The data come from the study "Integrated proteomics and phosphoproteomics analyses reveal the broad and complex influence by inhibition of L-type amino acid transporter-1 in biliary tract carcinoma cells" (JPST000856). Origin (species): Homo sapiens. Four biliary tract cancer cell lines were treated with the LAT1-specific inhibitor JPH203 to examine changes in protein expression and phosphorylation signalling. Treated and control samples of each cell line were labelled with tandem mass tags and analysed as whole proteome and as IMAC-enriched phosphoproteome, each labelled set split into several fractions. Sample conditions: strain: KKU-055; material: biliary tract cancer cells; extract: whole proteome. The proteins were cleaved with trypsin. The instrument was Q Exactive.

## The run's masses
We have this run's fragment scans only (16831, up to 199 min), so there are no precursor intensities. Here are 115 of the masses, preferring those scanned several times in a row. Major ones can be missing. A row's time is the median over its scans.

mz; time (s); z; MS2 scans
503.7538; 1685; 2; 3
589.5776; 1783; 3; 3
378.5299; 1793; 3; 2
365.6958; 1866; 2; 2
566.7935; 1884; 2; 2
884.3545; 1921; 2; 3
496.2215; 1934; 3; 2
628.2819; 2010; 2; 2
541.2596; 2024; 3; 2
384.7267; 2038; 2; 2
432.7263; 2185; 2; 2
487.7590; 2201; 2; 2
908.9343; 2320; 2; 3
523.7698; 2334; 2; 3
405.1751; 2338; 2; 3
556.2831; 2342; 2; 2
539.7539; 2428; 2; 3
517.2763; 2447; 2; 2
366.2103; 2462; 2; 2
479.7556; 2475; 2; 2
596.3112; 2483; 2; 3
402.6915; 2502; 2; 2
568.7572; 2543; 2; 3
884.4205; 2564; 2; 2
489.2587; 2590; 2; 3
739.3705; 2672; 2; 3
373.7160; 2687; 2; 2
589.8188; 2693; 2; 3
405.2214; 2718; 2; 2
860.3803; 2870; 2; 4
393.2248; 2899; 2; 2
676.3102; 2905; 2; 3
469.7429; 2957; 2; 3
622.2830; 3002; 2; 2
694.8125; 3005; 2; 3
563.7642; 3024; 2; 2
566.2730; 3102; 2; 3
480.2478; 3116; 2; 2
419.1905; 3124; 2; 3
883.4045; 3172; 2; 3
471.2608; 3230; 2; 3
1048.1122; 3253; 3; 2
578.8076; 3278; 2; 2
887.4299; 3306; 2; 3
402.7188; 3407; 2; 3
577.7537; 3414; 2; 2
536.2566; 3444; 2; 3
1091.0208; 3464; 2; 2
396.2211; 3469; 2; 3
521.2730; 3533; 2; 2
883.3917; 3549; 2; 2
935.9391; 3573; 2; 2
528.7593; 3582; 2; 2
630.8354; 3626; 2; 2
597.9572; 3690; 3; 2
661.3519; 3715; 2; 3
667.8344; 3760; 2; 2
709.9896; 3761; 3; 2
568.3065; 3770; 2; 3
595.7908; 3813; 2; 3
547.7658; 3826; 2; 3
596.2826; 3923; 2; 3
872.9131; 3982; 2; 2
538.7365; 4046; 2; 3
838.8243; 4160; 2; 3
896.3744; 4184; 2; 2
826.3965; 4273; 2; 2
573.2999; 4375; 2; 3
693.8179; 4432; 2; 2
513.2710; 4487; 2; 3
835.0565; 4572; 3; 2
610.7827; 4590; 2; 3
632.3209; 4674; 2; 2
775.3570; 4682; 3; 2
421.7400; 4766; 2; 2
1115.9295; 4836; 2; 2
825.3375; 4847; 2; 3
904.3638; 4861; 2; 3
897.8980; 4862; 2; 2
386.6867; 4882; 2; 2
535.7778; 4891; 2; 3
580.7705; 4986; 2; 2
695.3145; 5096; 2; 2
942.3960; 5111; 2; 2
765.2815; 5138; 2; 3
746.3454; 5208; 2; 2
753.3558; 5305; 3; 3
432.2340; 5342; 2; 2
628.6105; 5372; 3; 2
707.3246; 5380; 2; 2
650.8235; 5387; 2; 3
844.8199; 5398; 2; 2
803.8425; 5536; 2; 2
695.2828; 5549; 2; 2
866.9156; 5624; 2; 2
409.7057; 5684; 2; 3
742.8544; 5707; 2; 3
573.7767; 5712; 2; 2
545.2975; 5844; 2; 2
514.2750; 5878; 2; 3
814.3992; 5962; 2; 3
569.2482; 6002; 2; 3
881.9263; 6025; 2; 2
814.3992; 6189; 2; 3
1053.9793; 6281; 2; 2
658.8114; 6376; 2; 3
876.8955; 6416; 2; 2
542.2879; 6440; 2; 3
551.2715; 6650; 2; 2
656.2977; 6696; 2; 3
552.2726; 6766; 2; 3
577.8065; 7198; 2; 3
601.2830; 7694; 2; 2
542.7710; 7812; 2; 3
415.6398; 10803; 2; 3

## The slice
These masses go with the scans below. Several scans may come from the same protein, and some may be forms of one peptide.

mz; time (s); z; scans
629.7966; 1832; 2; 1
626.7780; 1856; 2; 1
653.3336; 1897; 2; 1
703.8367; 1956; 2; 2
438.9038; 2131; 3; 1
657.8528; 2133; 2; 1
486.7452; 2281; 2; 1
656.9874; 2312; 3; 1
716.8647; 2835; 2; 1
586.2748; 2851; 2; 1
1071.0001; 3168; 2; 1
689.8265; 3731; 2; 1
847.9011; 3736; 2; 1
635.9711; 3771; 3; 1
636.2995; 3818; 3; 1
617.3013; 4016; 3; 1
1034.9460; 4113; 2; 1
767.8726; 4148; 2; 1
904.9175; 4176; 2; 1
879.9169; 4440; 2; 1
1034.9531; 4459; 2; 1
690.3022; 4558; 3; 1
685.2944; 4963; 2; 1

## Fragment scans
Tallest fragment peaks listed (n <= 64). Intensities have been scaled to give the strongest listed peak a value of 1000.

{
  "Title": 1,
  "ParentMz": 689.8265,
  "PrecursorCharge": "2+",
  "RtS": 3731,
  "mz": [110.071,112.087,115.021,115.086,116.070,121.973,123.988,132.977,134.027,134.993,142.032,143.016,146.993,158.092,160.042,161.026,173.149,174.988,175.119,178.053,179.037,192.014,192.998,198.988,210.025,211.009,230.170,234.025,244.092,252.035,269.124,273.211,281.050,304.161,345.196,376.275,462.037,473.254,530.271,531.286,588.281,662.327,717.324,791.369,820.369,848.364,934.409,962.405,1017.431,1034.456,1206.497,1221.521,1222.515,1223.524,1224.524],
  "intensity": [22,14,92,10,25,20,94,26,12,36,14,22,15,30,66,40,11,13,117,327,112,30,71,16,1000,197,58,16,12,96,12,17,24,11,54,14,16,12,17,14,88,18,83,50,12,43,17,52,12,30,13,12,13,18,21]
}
Interpreted peaks:
m/z 175.119: y1
m/z 588.281: b3
m/z 717.324: b4
m/z 230.170: whole tag
m/z 345.196: b1
m/z 962.405: b6
m/z 791.369: y6
m/z 848.364: b5
m/z 1034.456: y8
m/z 158.092: y1-NH3
m/z 662.327: y5
m/z 934.409: a6
m/z 112.087: immonium R-NH3
m/z 531.286: y4
m/z 473.254: b2
m/z 820.369: a5
m/z 1017.431: y8-NH3
m/z 304.161: y2
ID: (+229.16)-DQDEMNLER
Posterior probability: 0.99

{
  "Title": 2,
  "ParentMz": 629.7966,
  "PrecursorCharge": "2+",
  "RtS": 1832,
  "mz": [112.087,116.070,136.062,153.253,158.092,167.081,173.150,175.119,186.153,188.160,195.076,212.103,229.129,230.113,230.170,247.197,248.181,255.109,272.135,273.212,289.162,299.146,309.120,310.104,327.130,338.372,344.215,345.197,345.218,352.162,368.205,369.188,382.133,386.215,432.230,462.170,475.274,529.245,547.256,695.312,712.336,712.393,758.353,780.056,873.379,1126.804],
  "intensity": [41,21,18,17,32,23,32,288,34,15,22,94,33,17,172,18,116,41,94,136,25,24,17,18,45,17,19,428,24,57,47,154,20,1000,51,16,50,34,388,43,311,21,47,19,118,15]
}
Interpreted peaks:
m/z 386.215: y3
m/z 345.197: b1
m/z 547.256: b3
m/z 712.336: y6
m/z 175.119: y1
m/z 230.170: whole tag
m/z 369.188: y3-NH3
m/z 873.379: b6
m/z 212.103: internal-PN
m/z 272.135: y2-NH3
m/z 432.230: b2
m/z 368.205: y3-H2O
m/z 758.353: b5
m/z 327.130: internal-DPN
m/z 695.312: y6-NH3
m/z 112.087: immonium R-NH3
m/z 529.245: b3-H2O
m/z 158.092: y1-NH3
m/z 289.162: y2
ID: (+229.16)-N(+0.98)SDPNDPNR
Posterior probability: 0.98

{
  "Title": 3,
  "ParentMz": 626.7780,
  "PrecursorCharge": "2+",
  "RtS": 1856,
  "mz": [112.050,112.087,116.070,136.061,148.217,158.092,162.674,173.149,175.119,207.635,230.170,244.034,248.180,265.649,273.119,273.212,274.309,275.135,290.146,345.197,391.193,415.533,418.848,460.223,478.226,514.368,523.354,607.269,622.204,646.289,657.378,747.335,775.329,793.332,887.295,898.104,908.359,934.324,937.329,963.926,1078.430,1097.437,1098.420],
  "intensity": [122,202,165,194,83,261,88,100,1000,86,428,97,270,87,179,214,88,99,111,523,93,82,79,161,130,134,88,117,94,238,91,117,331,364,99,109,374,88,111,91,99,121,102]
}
Interpreted peaks:
m/z 175.119: y1
m/z 345.197: b1
m/z 230.170: whole tag
m/z 908.359: y8
m/z 793.332: y7
m/z 775.329: b5
m/z 158.092: y1-NH3
m/z 646.289: b4
m/z 112.087: immonium R-NH3
m/z 273.119: y2-NH3
m/z 460.223: b2
m/z 478.226: y4
m/z 747.335: a5
m/z 607.269: y5
m/z 290.146: y2
m/z 1078.430: b8
m/z 391.193: y3
ID: (+229.16)-N(+0.98)DGEESTDR
Posterior probability: 0.99

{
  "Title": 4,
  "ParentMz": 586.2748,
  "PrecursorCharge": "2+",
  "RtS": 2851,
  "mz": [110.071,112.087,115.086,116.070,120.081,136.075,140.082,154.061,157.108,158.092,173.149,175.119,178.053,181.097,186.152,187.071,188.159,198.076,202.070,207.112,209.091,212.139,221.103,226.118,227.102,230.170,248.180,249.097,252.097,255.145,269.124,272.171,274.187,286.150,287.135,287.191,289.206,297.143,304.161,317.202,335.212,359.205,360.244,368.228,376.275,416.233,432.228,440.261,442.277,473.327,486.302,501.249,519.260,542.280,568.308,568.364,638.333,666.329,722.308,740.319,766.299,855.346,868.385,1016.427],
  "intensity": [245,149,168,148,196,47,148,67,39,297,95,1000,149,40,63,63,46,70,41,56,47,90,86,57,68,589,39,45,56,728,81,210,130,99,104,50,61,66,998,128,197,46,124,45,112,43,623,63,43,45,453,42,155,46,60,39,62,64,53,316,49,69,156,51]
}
Interpreted peaks:
m/z 175.119: y1
m/z 304.161: y2
m/z 432.228: b2
m/z 230.170: whole tag
m/z 740.319: y6
m/z 158.092: y1-NH3
m/z 120.081: immonium F
m/z 868.385: b6
m/z 519.260: b3
m/z 112.087: immonium R-NH3
m/z 317.202: b1
m/z 287.135: y2-NH3
m/z 286.150: y2-H2O
m/z 855.346: y7
m/z 666.329: b4
m/z 638.333: a4
m/z 289.206: a1
m/z 722.308: y6-H2O
m/z 501.249: b3-H2O
m/z 157.108: y1-H2O
ID: (+229.16)-SN(+0.98)SFSDER
Posterior probability: 0.99

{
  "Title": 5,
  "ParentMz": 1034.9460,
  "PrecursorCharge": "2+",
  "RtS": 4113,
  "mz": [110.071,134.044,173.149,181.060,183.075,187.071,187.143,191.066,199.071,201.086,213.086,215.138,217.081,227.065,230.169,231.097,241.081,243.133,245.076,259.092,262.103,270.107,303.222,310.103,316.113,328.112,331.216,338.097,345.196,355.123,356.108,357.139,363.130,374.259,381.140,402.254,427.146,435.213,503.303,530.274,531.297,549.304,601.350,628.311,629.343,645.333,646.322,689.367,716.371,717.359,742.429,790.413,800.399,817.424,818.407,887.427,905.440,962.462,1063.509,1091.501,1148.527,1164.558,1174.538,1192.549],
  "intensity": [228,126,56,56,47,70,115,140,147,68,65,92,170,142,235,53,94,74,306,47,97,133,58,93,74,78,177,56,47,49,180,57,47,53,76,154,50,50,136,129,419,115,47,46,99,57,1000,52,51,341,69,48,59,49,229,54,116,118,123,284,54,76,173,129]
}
Interpreted peaks:
m/z 646.322: b4
m/z 531.297: b3
m/z 717.359: b5
m/z 245.076: internal-EN(+0.98)
m/z 1091.501: b9
m/z 230.169: whole tag
m/z 818.407: b6
m/z 331.216: b1
m/z 1174.538: b10-H2O
m/z 217.081: internal-EN(+0.98)-CO
m/z 402.254: b2
m/z 227.065: internal-EN(+0.98)-H2O
m/z 191.066: y2
m/z 503.303: a3
m/z 1192.549: b10
m/z 134.044: y1
m/z 1063.509: a9
m/z 962.462: b8
m/z 905.440: b7
m/z 187.143: internal-TL-CO
m/z 262.103: y3
m/z 241.081: internal-EE-H2O
m/z 215.138: internal-TL
m/z 1164.558: a10
m/z 316.113: internal-AEN(+0.98)
m/z 243.133: internal-LE
m/z 187.071: internal-N(+0.98)A
m/z 201.086: internal-AE
m/z 213.086: internal-ET-H2O
m/z 800.399: b6-H2O
m/z 303.222: a1
m/z 887.427: b7-H2O
m/z 374.259: a2
m/z 231.097: internal-ET
m/z 689.367: a5
m/z 790.413: a6
m/z 183.075: internal-AE-H2O
m/z 259.092: internal-EE
m/z 628.311: b4-H2O
ID: (+229.16)-TAEN(+0.98)ATSGETLEEN(+0.98)EAGD
Posterior probability: 0.98

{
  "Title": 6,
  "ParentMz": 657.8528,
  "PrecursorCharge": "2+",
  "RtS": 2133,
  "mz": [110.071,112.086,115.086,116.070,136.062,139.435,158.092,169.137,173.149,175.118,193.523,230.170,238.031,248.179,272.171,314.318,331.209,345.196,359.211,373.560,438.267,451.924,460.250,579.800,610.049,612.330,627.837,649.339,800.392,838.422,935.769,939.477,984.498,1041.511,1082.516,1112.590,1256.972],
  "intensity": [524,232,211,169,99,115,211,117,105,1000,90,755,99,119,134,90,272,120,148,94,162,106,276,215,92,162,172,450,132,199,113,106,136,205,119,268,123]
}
Interpreted peaks:
m/z 175.118: y1
m/z 230.170: whole tag
m/z 649.339: prec-NH3^2
m/z 460.250: y4
m/z 331.209: y3
m/z 112.086: immonium R-NH3
m/z 158.092: y1-NH3
m/z 1041.511: b8
m/z 838.422: b6-NH3
m/z 612.330: b4-NH3
m/z 359.211: b1
m/z 984.498: b7
m/z 800.392: y8
m/z 939.477: y9-NH3
ID: (+229.16)-ERGGPEEGVR
Posterior probability: 0.99

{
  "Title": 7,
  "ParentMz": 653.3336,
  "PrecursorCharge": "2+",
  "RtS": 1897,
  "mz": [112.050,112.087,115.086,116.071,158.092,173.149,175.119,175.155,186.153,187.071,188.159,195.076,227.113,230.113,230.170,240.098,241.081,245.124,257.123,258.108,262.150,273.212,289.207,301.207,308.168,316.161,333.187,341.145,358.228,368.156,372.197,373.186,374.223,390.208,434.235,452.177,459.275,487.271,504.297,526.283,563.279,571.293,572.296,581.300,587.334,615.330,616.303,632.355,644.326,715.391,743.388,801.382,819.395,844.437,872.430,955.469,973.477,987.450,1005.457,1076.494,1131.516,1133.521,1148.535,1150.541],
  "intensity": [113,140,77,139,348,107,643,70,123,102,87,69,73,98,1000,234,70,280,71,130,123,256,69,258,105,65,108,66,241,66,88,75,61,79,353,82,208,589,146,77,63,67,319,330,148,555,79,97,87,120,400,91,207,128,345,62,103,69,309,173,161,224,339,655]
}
Interpreted peaks:
m/z 230.170: whole tag
m/z 175.119: y1
m/z 487.271: b3
m/z 615.330: b4
m/z 743.388: b5
m/z 434.235: y4
m/z 158.092: y1-NH3
m/z 872.430: b6
m/z 1005.457: y9
m/z 245.124: y2-NH3
m/z 301.207: b1
m/z 273.212: a1
m/z 358.228: b2
m/z 240.098: internal-EQ-H2O
m/z 459.275: a3
m/z 819.395: y7
m/z 587.334: a4
m/z 112.087: immonium R-NH3
m/z 258.108: internal-EQ
m/z 844.437: a6
m/z 262.150: y2
m/z 715.391: a5
m/z 333.187: y3
m/z 973.477: b7
m/z 187.071: internal-GE
m/z 230.113: internal-EQ-CO
m/z 801.382: y7-H2O
m/z 644.326: prec-H2O^2
m/z 257.123: internal-QQ
m/z 987.450: y9-H2O
m/z 316.161: y3-NH3
m/z 563.279: y5
m/z 955.469: b7-H2O
ID: (+229.16)-AGEQQETASR
Posterior probability: 0.99

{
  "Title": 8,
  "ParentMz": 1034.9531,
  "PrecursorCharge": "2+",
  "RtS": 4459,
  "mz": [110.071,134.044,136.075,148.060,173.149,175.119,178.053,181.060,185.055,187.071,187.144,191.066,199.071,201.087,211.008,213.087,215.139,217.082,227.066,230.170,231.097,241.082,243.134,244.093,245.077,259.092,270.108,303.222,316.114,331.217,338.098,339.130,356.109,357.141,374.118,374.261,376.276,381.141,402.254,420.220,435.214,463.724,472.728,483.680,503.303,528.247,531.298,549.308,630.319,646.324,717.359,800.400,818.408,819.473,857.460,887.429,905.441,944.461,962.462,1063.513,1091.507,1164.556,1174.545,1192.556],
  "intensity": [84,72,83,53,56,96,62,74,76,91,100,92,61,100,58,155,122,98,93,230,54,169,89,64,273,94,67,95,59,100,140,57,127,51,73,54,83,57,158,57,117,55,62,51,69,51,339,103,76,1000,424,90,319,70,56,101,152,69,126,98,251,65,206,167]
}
Interpreted peaks:
m/z 646.324: b4
m/z 717.359: b5
m/z 531.298: b3
m/z 818.408: b6
m/z 245.077: internal-EN(+0.98)
m/z 1091.507: b9
m/z 230.170: whole tag
m/z 1174.545: b10-H2O
m/z 241.082: internal-EE-H2O
m/z 1192.556: b10
m/z 402.254: b2
m/z 213.087: internal-ET-H2O
m/z 905.441: b7
m/z 962.462: b8
m/z 215.139: internal-TL
m/z 887.429: b7-H2O
m/z 331.217: b1
m/z 187.144: internal-TL-CO
m/z 201.087: internal-AE
m/z 1063.513: a9
m/z 217.082: internal-EN(+0.98)-CO
m/z 303.222: a1
m/z 259.092: internal-EE
m/z 227.066: internal-EN(+0.98)-H2O
m/z 191.066: y2
m/z 187.071: internal-N(+0.98)A
m/z 800.400: b6-H2O
m/z 243.134: internal-LE
m/z 134.044: y1
m/z 503.303: a3
m/z 1164.556: a10
m/z 244.093: y3-H2O
m/z 316.114: internal-AEN(+0.98)
m/z 231.097: internal-ET
m/z 374.261: a2
ID: (+229.16)-TAEN(+0.98)ATSGETLEENEAGD picked at isotope +1
Posterior probability: 0.70
Alternative assignments: (+229.16)-TAEN(+0.98)ATSGETLEEN(+0.98)EAGD 0.15
The 1 Da shift has two readings: isotope or deamidation.

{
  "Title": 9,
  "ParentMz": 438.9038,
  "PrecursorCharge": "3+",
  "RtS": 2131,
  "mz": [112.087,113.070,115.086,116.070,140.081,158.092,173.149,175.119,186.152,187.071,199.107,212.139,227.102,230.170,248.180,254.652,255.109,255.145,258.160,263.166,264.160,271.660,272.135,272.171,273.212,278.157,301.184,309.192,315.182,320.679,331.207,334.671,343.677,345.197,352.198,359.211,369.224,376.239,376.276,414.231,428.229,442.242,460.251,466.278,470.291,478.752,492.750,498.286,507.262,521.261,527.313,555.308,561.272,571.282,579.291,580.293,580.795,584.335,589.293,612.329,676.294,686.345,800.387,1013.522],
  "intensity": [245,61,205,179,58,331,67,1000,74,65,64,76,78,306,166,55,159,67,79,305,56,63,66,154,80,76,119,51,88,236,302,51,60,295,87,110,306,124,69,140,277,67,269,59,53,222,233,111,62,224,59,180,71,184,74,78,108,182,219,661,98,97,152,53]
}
The same neutral mass as scan 6, in a different charge state and at about the same time. The peaks in common include that scan's b1, y1, y3, y4 and y8.
Interpreted peaks:
m/z 175.119: y1
m/z 612.329: b4-NH3
m/z 158.092: y1-NH3
m/z 230.170: whole tag
m/z 331.207: y3
m/z 428.229: b6^2
m/z 460.251: y4
m/z 112.087: immonium R-NH3
m/z 492.750: b7^2
m/z 521.261: b8^2
m/z 478.752: y9^2
m/z 589.293: y5
m/z 571.282: y5-H2O
m/z 555.308: b3-NH3
m/z 800.387: y8
m/z 498.286: b2-NH3
m/z 359.211: b1
m/z 686.345: y6
m/z 315.182: b4^2
m/z 258.160: b2^2
m/z 227.102: internal-PE
m/z 278.157: b3-NH3^2
m/z 442.242: y4-H2O
m/z 187.071: internal-EG
m/z 199.107: internal-PE-CO
m/z 343.677: y6^2
m/z 334.671: y6-H2O^2
ID: (+229.16)-ERGGPEEGVR
Posterior probability: 0.99

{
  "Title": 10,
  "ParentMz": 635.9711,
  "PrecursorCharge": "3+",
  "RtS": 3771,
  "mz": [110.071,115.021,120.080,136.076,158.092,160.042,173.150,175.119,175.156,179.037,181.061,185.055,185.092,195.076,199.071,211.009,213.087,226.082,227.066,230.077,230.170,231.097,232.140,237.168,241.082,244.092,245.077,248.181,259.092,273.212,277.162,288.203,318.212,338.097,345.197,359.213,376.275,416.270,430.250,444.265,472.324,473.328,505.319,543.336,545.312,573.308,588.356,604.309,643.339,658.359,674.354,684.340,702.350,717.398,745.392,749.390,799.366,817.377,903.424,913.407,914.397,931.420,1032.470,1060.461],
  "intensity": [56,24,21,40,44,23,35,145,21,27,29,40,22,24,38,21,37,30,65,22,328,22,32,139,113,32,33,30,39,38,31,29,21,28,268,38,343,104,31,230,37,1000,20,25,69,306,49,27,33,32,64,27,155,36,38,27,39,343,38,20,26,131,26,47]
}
Interpreted peaks:
m/z 473.328: y2
m/z 376.275: y1
m/z 817.377: b5
m/z 230.170: whole tag
m/z 573.308: b3
m/z 345.197: b1
m/z 444.265: b2
m/z 702.350: b4
m/z 237.168: y2^2
m/z 931.420: b6
m/z 241.082: internal-EE-H2O
m/z 416.270: a2
m/z 545.312: a3
m/z 227.066: internal-ED-H2O
m/z 674.354: a4
m/z 588.356: y3
m/z 1060.461: b7
m/z 259.092: internal-EE
m/z 799.366: b5-H2O
m/z 903.424: a6
m/z 213.087: internal-DP
m/z 717.398: y4
m/z 245.077: internal-ED
m/z 244.092: internal-NE
m/z 226.082: internal-NE-H2O
m/z 684.340: b4-H2O
m/z 1032.470: a7
m/z 914.397: b6-NH3
m/z 231.097: internal-EE-CO
m/z 185.092: internal-DP-CO
m/z 230.077: internal-DN
m/z 913.407: b6-H2O
ID: (+229.16)-DVEEDNEEEDPK(+229.16)
Posterior probability: 0.99

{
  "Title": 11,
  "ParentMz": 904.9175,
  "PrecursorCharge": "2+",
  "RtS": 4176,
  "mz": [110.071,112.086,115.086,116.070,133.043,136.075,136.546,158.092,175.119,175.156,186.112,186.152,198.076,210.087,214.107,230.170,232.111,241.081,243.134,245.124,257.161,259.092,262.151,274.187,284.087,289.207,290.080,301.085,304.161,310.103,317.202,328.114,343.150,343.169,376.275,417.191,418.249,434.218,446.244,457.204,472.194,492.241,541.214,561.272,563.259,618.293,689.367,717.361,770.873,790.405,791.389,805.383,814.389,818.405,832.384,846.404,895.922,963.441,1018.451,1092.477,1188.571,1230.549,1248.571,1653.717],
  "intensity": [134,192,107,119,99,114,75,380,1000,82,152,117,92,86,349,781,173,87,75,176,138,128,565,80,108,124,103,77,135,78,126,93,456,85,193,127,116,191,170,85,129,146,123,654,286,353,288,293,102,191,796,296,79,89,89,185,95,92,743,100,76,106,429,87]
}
Interpreted peaks:
m/z 175.119: y1
m/z 791.389: y7
m/z 230.170: whole tag
m/z 1018.451: b8
m/z 561.272: b3
m/z 262.151: y2
m/z 1248.571: y12
m/z 158.092: y1-NH3
m/z 618.293: b4
m/z 717.361: b5
m/z 689.367: a5
m/z 112.086: immonium R-NH3
m/z 846.404: b6
m/z 245.124: y2-NH3
m/z 446.244: b2
m/z 492.241: y4
m/z 317.202: b1
m/z 289.207: a1
m/z 418.249: a2
m/z 1230.549: y12-H2O
m/z 1092.477: y10
m/z 895.922: prec-H2O^2
m/z 963.441: y9
m/z 818.405: a6
ID: (+229.16)-SEDGVEGDLGETQ(+0.98)SR
Posterior probability: 0.98

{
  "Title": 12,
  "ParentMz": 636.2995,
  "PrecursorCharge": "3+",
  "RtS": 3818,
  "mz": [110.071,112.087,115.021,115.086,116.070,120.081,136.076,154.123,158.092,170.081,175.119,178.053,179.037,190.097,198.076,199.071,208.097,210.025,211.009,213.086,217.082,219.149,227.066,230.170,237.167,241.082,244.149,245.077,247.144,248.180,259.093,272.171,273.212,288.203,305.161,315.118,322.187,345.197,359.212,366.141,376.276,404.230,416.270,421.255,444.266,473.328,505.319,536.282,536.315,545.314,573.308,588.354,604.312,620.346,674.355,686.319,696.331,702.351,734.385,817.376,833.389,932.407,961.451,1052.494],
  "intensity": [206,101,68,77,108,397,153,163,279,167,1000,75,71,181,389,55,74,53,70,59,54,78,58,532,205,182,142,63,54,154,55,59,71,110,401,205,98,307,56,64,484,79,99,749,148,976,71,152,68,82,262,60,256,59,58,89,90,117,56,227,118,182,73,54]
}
Against scan 10, this peptide measures about 0.99 Da heavier. Recurring here: that scan's b2, b3, b4, b5, y1, y2, y2^2 and y3. Moved by the same mass: scan 10's b6 to 932.407.
Interpreted peaks:
m/z 473.328: y2
m/z 230.170: whole tag
m/z 376.276: y1
m/z 345.197: b1
m/z 573.308: b3
m/z 817.376: b5
m/z 237.167: y2^2
m/z 932.407: b6
m/z 444.266: b2
m/z 702.351: b4
m/z 416.270: a2
m/z 545.314: a3
m/z 588.354: y3
m/z 674.355: a4
ID: (+229.16)-DVEEDN(+0.98)EEEDPK(+229.16)
Posterior probability: 0.90

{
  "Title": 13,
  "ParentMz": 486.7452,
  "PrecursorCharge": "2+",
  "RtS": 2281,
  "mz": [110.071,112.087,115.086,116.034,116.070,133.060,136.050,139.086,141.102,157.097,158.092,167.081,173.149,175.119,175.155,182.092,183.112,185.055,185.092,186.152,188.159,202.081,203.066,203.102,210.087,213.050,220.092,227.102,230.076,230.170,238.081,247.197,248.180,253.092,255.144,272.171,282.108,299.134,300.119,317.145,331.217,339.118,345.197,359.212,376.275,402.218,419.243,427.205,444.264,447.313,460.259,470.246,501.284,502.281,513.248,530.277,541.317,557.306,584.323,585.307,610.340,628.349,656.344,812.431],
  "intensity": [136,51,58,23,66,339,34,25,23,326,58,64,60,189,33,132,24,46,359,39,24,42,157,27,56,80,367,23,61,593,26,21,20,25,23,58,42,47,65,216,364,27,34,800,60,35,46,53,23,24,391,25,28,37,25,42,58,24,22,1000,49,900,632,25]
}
Interpreted peaks:
m/z 585.307: b3
m/z 628.349: a4
m/z 359.212: b1
m/z 656.344: b4
m/z 230.170: whole tag
m/z 460.259: a2
m/z 220.092: y2
m/z 331.217: a1
m/z 185.092: internal-PS
m/z 133.060: y1
m/z 157.097: internal-PS-CO
m/z 317.145: y3
m/z 203.066: y2-NH3
m/z 300.119: y3-NH3
m/z 167.081: internal-PS-H2O
m/z 299.134: y3-H2O
m/z 202.081: y2-H2O
m/z 470.246: b2-H2O
m/z 557.306: a3
m/z 227.102: internal-EP
m/z 116.034: y1-NH3
ID: (+229.16)-EEPAPSN
Posterior probability: 0.90

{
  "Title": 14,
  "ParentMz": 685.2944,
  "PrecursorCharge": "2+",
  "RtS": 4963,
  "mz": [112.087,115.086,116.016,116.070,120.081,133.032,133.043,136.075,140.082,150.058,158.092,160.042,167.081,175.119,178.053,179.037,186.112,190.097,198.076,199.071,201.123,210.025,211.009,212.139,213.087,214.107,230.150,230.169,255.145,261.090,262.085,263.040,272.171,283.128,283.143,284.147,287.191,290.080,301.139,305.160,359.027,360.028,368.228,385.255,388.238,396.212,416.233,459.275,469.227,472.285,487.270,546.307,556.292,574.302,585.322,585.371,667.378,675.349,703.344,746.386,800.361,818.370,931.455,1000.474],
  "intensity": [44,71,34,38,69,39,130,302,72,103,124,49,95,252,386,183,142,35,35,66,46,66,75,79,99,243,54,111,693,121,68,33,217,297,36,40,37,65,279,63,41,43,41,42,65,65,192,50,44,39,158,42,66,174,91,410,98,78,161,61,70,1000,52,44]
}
Interpreted peaks:
m/z 818.370: b6
m/z 416.233: b2
m/z 574.302: b4
m/z 703.344: b5
m/z 487.270: b3
m/z 133.043: immonium C(cam)
m/z 261.090: y2-H2O
m/z 230.169: whole tag
m/z 150.058: y1
m/z 675.349: a5
m/z 800.361: b6-H2O
m/z 556.292: b4-H2O
m/z 388.238: a2
m/z 931.455: b7
m/z 459.275: a3
m/z 546.307: a4
m/z 287.191: b1
ID: (+229.16)-GEASEDLC(+57.02)EM
Posterior probability: 0.99

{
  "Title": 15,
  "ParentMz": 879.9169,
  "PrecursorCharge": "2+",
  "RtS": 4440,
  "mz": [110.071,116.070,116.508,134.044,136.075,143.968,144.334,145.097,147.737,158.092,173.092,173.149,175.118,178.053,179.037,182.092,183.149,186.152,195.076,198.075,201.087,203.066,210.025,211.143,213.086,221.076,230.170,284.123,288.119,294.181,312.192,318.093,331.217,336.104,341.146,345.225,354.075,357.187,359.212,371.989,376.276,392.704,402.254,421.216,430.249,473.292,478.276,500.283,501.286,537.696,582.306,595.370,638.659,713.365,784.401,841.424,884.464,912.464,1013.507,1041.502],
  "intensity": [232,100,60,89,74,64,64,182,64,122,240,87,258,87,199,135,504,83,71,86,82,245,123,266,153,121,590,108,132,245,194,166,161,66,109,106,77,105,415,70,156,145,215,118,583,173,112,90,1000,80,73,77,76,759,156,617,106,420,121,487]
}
Interpreted peaks:
m/z 501.286: b3
m/z 713.365: b5
m/z 841.424: b7
m/z 230.170: whole tag
m/z 430.249: b2
m/z 183.149: internal-PI-CO
m/z 1041.502: b9
m/z 912.464: b8
m/z 359.212: b1
m/z 211.143: internal-PI
m/z 294.181: internal-PIT-H2O
m/z 203.066: y2-H2O
m/z 173.092: internal-TA
m/z 402.254: a2
m/z 312.192: internal-PIT
m/z 145.097: internal-TA-CO
m/z 473.292: a3
m/z 318.093: y3-H2O
m/z 331.217: a1
m/z 784.401: b6
m/z 213.086: internal-PD
m/z 288.119: internal-TAD
m/z 1013.507: a9
m/z 221.076: y2
m/z 341.146: internal-PDAG
m/z 284.123: internal-APD
m/z 884.464: a8
m/z 134.044: y1
m/z 201.087: internal-AE
m/z 336.104: y3
ID: (+229.16)-EAAPDAGAEPITADSD
Posterior probability: 0.99

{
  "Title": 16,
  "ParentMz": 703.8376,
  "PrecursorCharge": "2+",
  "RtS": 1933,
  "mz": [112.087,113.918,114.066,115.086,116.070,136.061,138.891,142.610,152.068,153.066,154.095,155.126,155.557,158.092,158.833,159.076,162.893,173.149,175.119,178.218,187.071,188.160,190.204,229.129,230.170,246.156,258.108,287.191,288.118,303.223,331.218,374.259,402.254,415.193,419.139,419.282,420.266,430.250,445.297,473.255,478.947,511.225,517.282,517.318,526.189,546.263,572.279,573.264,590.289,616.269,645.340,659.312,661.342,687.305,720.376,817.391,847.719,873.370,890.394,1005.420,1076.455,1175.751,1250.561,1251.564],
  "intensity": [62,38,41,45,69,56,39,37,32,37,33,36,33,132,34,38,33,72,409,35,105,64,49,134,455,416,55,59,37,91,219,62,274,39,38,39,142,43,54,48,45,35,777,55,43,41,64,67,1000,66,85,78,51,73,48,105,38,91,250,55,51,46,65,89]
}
Interpreted peaks:
m/z 590.289: y6
m/z 517.282: b3
m/z 230.170: whole tag
m/z 246.156: y2
m/z 175.119: y1
m/z 402.254: b2
m/z 890.394: y9
m/z 331.218: b1
m/z 229.129: y2-NH3
m/z 158.092: y1-NH3
m/z 187.071: internal-AN(+0.98)
m/z 817.391: b6
m/z 303.223: a1
m/z 873.370: y9-NH3
m/z 645.340: b4
m/z 687.305: y7-H2O
m/z 573.264: y6-NH3
m/z 572.279: y6-H2O
m/z 112.087: immonium R-NH3
m/z 374.259: a2
m/z 258.108: internal-GEA
m/z 1005.420: y10
m/z 1076.455: y11
m/z 415.193: y4-NH3
m/z 159.076: internal-GT
m/z 288.118: internal-TGE
ID: (+229.16)-TAN(+0.98)QGN(+0.98)GTGEAR
Posterior probability: 0.99

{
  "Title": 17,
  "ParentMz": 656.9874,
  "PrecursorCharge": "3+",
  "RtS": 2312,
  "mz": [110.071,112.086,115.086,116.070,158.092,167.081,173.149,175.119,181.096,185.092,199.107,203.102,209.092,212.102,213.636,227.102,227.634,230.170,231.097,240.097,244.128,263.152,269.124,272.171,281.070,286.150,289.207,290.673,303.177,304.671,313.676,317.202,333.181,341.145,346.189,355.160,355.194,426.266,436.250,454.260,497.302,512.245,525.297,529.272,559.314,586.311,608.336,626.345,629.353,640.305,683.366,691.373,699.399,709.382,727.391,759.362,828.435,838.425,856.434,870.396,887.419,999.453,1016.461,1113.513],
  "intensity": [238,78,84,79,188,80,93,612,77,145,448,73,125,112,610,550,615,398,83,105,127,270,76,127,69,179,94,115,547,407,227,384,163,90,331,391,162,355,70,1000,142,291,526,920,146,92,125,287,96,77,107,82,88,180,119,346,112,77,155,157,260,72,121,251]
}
Interpreted peaks:
m/z 454.260: b2
m/z 529.272: y4
m/z 227.634: b2^2
m/z 175.119: y1
m/z 227.102: internal-EP
m/z 303.177: y2
m/z 525.297: b3
m/z 199.107: internal-EP-CO
m/z 304.671: b4-H2O^2
m/z 230.170: whole tag
m/z 355.160: internal-PEQ
m/z 317.202: b1
m/z 426.266: a2
m/z 759.362: y6
m/z 512.245: y4-NH3
m/z 626.345: b4
m/z 263.152: b3^2
m/z 887.419: y7
m/z 1113.513: y9
m/z 110.071: immonium H
m/z 313.676: b4^2
m/z 158.092: y1-NH3
m/z 709.382: b5-H2O
m/z 286.150: y2-NH3
m/z 355.194: b5-H2O^2
m/z 870.396: y7-NH3
m/z 856.434: b6
m/z 185.092: internal-TT-H2O
m/z 497.302: a3
m/z 608.336: b4-H2O
m/z 209.092: internal-EP-H2O
m/z 1016.461: y8
m/z 727.391: b5
m/z 828.435: a6
m/z 289.207: a1
m/z 699.399: a5
m/z 231.097: internal-TE
m/z 112.086: immonium R-NH3
m/z 640.305: y5-H2O
m/z 838.425: b6-H2O
m/z 203.102: internal-TT
m/z 436.250: b2-H2O
ID: (+229.16)-SHATTEPEQTEPEQR
Posterior probability: 0.99

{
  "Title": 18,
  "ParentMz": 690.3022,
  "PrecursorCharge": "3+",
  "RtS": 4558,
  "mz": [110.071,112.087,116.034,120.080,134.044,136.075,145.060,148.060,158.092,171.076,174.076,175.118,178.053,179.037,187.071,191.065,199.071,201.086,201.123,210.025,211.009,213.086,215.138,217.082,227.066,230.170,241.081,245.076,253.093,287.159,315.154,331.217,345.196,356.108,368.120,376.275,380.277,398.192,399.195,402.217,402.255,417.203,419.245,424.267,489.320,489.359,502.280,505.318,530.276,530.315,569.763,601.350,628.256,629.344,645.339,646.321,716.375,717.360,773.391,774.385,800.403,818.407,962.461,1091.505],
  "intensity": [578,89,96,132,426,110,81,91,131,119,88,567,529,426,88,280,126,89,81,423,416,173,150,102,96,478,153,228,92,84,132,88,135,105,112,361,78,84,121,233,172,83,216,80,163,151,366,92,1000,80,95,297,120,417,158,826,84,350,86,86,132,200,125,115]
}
The same neutral mass as scan 5, in a different charge state, but 7 min later. Shared peaks include that scan's b2, b4, b5, b6, b8, b9, y1 and y2.
Interpreted peaks:
m/z 646.321: b4
m/z 230.170: whole tag
m/z 134.044: y1
m/z 717.360: b5
m/z 191.065: y2
m/z 818.407: b6
m/z 402.255: b2
m/z 800.403: b6-H2O
m/z 962.461: b8
m/z 1091.505: b9
m/z 116.034: y1-H2O
m/z 331.217: b1
ID: (+229.16)-TAEN(+0.98)ATSGETLEEN(+0.98)EAGD
Posterior probability: 0.90

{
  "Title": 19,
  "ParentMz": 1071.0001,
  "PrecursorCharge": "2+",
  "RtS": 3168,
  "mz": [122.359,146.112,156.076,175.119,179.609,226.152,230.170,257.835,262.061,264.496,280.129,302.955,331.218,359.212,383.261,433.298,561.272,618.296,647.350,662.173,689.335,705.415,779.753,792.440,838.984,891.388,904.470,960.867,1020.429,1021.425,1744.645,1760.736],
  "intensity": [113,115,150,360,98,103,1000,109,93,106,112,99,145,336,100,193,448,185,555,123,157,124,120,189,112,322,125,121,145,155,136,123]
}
Interpreted peaks:
m/z 230.170: whole tag
m/z 561.272: b3
m/z 359.212: b1
m/z 891.388: b7
m/z 433.298: y2
m/z 792.440: y6
m/z 618.296: b4
m/z 689.335: b5
m/z 1021.425: b8 M+1
m/z 1020.429: b8
m/z 331.218: a1
m/z 904.470: y7-NH3
m/z 705.415: y5
ID: (+229.16)-ESDGASDEAEESGSQGK(+229.16)
Posterior probability: 0.99

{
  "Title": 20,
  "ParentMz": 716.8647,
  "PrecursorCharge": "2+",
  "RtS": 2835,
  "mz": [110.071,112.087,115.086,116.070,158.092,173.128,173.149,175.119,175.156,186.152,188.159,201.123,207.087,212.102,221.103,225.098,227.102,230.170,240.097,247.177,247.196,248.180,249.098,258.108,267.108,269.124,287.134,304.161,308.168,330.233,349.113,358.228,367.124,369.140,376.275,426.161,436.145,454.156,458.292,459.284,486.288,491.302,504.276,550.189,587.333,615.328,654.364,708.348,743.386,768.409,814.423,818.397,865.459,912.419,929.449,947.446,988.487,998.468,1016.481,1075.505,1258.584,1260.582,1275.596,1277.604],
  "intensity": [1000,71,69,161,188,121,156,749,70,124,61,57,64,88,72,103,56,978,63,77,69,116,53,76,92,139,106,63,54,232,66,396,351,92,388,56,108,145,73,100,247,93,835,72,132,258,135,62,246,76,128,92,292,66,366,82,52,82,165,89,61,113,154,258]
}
Interpreted peaks:
m/z 230.170: whole tag
m/z 504.276: y4
m/z 175.119: y1
m/z 358.228: b1
m/z 929.449: b6
m/z 615.328: b3
m/z 486.288: b2
m/z 743.386: b4
m/z 330.233: a1
m/z 158.092: y1-NH3
m/z 1016.481: b7
m/z 587.333: a3
m/z 814.423: b5
m/z 173.128: internal-SL-CO
m/z 287.134: y2-NH3
m/z 818.397: y7
m/z 1075.505: y9
m/z 998.468: b7-H2O
m/z 947.446: y8
m/z 258.108: internal-QE
m/z 458.292: a2
m/z 112.087: immonium R-NH3
m/z 912.419: b6-NH3
m/z 304.161: y2
m/z 240.097: internal-QE-H2O
m/z 708.348: prec-NH3^2
m/z 201.123: internal-SL
m/z 988.487: a7
ID: (+229.16)-QQEQADSLER
Posterior probability: 0.99

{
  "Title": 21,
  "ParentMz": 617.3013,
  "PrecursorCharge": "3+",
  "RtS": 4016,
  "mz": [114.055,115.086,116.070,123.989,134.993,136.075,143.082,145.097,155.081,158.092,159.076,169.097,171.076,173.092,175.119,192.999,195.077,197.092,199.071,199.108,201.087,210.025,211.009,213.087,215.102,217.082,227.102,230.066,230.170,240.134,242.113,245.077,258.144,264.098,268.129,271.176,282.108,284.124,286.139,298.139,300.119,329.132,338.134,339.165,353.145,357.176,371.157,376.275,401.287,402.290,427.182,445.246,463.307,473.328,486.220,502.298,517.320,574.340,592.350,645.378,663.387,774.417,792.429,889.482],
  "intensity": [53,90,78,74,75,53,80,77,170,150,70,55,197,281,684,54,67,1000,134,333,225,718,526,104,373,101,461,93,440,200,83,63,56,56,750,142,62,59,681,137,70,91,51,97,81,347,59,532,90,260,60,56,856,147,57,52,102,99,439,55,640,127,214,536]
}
Interpreted peaks:
m/z 197.092: b2-H2O
m/z 463.307: y2
m/z 268.129: b3-H2O
m/z 286.139: b3
m/z 663.387: y4
m/z 889.482: y6
m/z 376.275: y1
m/z 227.102: internal-EP
m/z 230.170: whole tag
m/z 592.350: y3
m/z 215.102: b2
m/z 357.176: b4
m/z 199.108: internal-EP-CO
m/z 173.092: internal-TA
m/z 201.087: internal-AE
m/z 792.429: y5
m/z 155.081: internal-TA-H2O
m/z 298.139: internal-PEA
m/z 199.071: internal-SE-H2O
m/z 774.417: y5-H2O
m/z 217.082: internal-SE
m/z 574.340: y3-H2O
m/z 339.165: b4-H2O
m/z 115.086: internal-AA-CO
m/z 143.082: internal-AA
m/z 145.097: internal-TA-CO
m/z 159.076: internal-SA
m/z 427.182: internal-EPEA
m/z 486.220: b5
m/z 258.144: a3
m/z 445.246: y6^2
m/z 645.378: y4-H2O
m/z 114.055: b1
ID: (+42.01)-ATAAETSASEPEAESK(+229.16)
Posterior probability: 0.99

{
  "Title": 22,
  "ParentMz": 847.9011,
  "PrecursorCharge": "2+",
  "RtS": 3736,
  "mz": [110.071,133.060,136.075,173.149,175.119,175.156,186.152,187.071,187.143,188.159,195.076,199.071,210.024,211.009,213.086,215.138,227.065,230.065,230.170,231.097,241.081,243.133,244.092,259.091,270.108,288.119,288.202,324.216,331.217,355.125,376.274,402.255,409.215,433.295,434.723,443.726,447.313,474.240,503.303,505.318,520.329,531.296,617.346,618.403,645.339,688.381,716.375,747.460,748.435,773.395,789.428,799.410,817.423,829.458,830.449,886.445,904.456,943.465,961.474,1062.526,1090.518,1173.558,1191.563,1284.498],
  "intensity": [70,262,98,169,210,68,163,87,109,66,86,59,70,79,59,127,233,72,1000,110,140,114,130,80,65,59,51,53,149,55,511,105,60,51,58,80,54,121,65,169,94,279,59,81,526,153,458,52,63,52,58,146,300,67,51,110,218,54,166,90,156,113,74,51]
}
Compared with scan 5, the neutral mass is about 374.09 Da lighter. The peaks in common include that scan's b1, b2 and b3.
Interpreted peaks:
m/z 230.170: whole tag
m/z 645.339: b4
m/z 716.375: b5
m/z 817.423: b6
m/z 531.296: b3
m/z 133.060: y1
m/z 904.456: b7
m/z 961.474: b8
m/z 1090.518: b9
m/z 688.381: a5
m/z 331.217: b1
m/z 799.410: b6-H2O
m/z 244.092: y2-H2O
m/z 1173.558: b10-H2O
m/z 886.445: b7-H2O
m/z 402.255: b2
m/z 1062.526: a9
m/z 1191.563: b10
m/z 270.108: internal-GET-H2O
m/z 503.303: a3
m/z 617.346: a4
m/z 288.119: internal-GET
m/z 789.428: a6
m/z 943.465: b8-H2O
ID: (+229.16)-TAENATSGETLEEN
Posterior probability: 0.99

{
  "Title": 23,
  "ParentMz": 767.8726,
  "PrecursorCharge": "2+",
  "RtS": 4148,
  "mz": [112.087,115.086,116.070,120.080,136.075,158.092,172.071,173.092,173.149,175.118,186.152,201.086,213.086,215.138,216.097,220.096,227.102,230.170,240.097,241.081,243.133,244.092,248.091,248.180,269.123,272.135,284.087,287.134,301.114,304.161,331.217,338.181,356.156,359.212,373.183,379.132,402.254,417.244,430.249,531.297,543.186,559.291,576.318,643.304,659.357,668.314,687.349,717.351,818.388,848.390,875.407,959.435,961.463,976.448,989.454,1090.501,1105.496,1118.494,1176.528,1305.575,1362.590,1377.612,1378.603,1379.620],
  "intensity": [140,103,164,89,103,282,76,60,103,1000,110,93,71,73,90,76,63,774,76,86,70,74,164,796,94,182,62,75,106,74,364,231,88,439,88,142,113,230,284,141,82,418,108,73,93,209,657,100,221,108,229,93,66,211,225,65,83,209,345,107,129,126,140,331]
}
Interpreted peaks:
m/z 175.118: y1
m/z 230.170: whole tag
m/z 687.349: b4
m/z 359.212: b1
m/z 559.291: b3
m/z 331.217: a1
m/z 1176.528: y10
m/z 430.249: b2
m/z 158.092: y1-NH3
m/z 417.244: y3
m/z 875.407: b6
m/z 989.454: b7
m/z 818.388: b5
m/z 976.448: y8
m/z 1118.494: b8
m/z 531.297: a3
m/z 112.087: immonium R-NH3
m/z 402.254: a2
m/z 848.390: y7
m/z 301.114: internal-GNE
m/z 717.351: y6
m/z 659.357: a4
m/z 201.086: internal-AE
m/z 216.097: internal-NE-CO
m/z 1105.496: y9
m/z 172.071: internal-GN
m/z 287.134: y2-NH3
m/z 244.092: internal-NE
m/z 304.161: y2
m/z 643.304: y5-NH3
m/z 215.138: internal-EL-CO
m/z 243.133: internal-EL
m/z 961.463: a7
m/z 1090.501: a8
m/z 173.092: internal-AE-CO
ID: (+229.16)-EAEQMGNELER
Posterior probability: 0.99

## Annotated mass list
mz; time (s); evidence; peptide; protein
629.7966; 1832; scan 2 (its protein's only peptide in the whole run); (+229.16)-N(+0.98)SDPNDPNR; SRPK1 (rests on one peptide)
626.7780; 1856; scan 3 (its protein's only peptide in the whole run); (+229.16)-N(+0.98)DGEESTDR; SLC17A5 (rests on one peptide)
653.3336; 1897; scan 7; (+229.16)-AGEQQETASR; NUMA1
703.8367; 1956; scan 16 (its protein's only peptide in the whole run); (+229.16)-TAN(+0.98)QGN(+0.98)GTGEAR; HECTD3 (rests on one peptide)
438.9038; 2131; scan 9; (+229.16)-ERGGPEEGVR; NCOA5
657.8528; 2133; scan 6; (+229.16)-ERGGPEEGVR; NCOA5
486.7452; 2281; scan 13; (+229.16)-EEPAPSN; CCAR2
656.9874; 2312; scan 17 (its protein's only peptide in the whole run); (+229.16)-SHATTEPEQTEPEQR; MAP1A (rests on one peptide)
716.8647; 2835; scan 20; (+229.16)-QQEQADSLER; NUMA1
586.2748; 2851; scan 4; (+229.16)-SN(+0.98)SFSDER; AHNAK
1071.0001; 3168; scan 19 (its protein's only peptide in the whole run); (+229.16)-ESDGASDEAEESGSQGK(+229.16); PPM1B (rests on one peptide)
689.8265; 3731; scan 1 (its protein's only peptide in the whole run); (+229.16)-DQDEMNLER; SH3PXD2B (rests on one peptide)
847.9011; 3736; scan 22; (+229.16)-TAENATSGETLEEN; PA2G4
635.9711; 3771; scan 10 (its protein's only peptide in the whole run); (+229.16)-DVEEDNEEEDPK(+229.16); L3MBTL3 (rests on one peptide)
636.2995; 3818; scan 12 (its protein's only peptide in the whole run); (+229.16)-DVEEDN(+0.98)EEEDPK(+229.16); L3MBTL3 (rests on one peptide)
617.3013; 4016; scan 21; (+42.01)-ATAAETSASEPEAESK(+229.16); SART3
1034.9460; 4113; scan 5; (+229.16)-TAEN(+0.98)ATSGETLEEN(+0.98)EAGD; PA2G4
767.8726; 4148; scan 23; (+229.16)-EAEQMGNELER; NUMA1
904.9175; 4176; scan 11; (+229.16)-SEDGVEGDLGETQ(+0.98)SR; AHNAK
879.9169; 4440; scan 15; (+229.16)-EAAPDAGAEPITADSD; CCAR2
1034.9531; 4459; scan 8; (+229.16)-TAEN(+0.98)ATSGETLEENEAGD picked at isotope +1 (uncertain); PA2G4
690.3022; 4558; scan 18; (+229.16)-TAEN(+0.98)ATSGETLEEN(+0.98)EAGD; PA2G4
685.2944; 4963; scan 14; (+229.16)-GEASEDLC(+57.02)EM; CCAR2

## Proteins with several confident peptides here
- Scans 4 and 11: 2 peptides of Neuroblast differentiation-associated protein AHNAK (AHNAK, Q09666). These scans cover residues 135-149 and 5780-5787 of its 5890 residues.
- Scans 5, 8, 18 and 22: 2 peptides of Proliferation-associated protein 2G4 (PA2G4, Q9UQ80). These scans cover residues 377-394 of its 394 residues.
- Scans 7, 20 and 23: 3 peptides of Nuclear mitotic apparatus protein 1 (NUMA1, Q14980). These scans cover residues 926-935, 973-983 and 1139-1148 of its 2115 residues.
- Scans 13, 14 and 15: 3 peptides of Cell cycle and apoptosis regulator protein 2 (CCAR2, Q8N163). These scans cover residues 288-303, 637-646 and 917-923 of its 923 residues.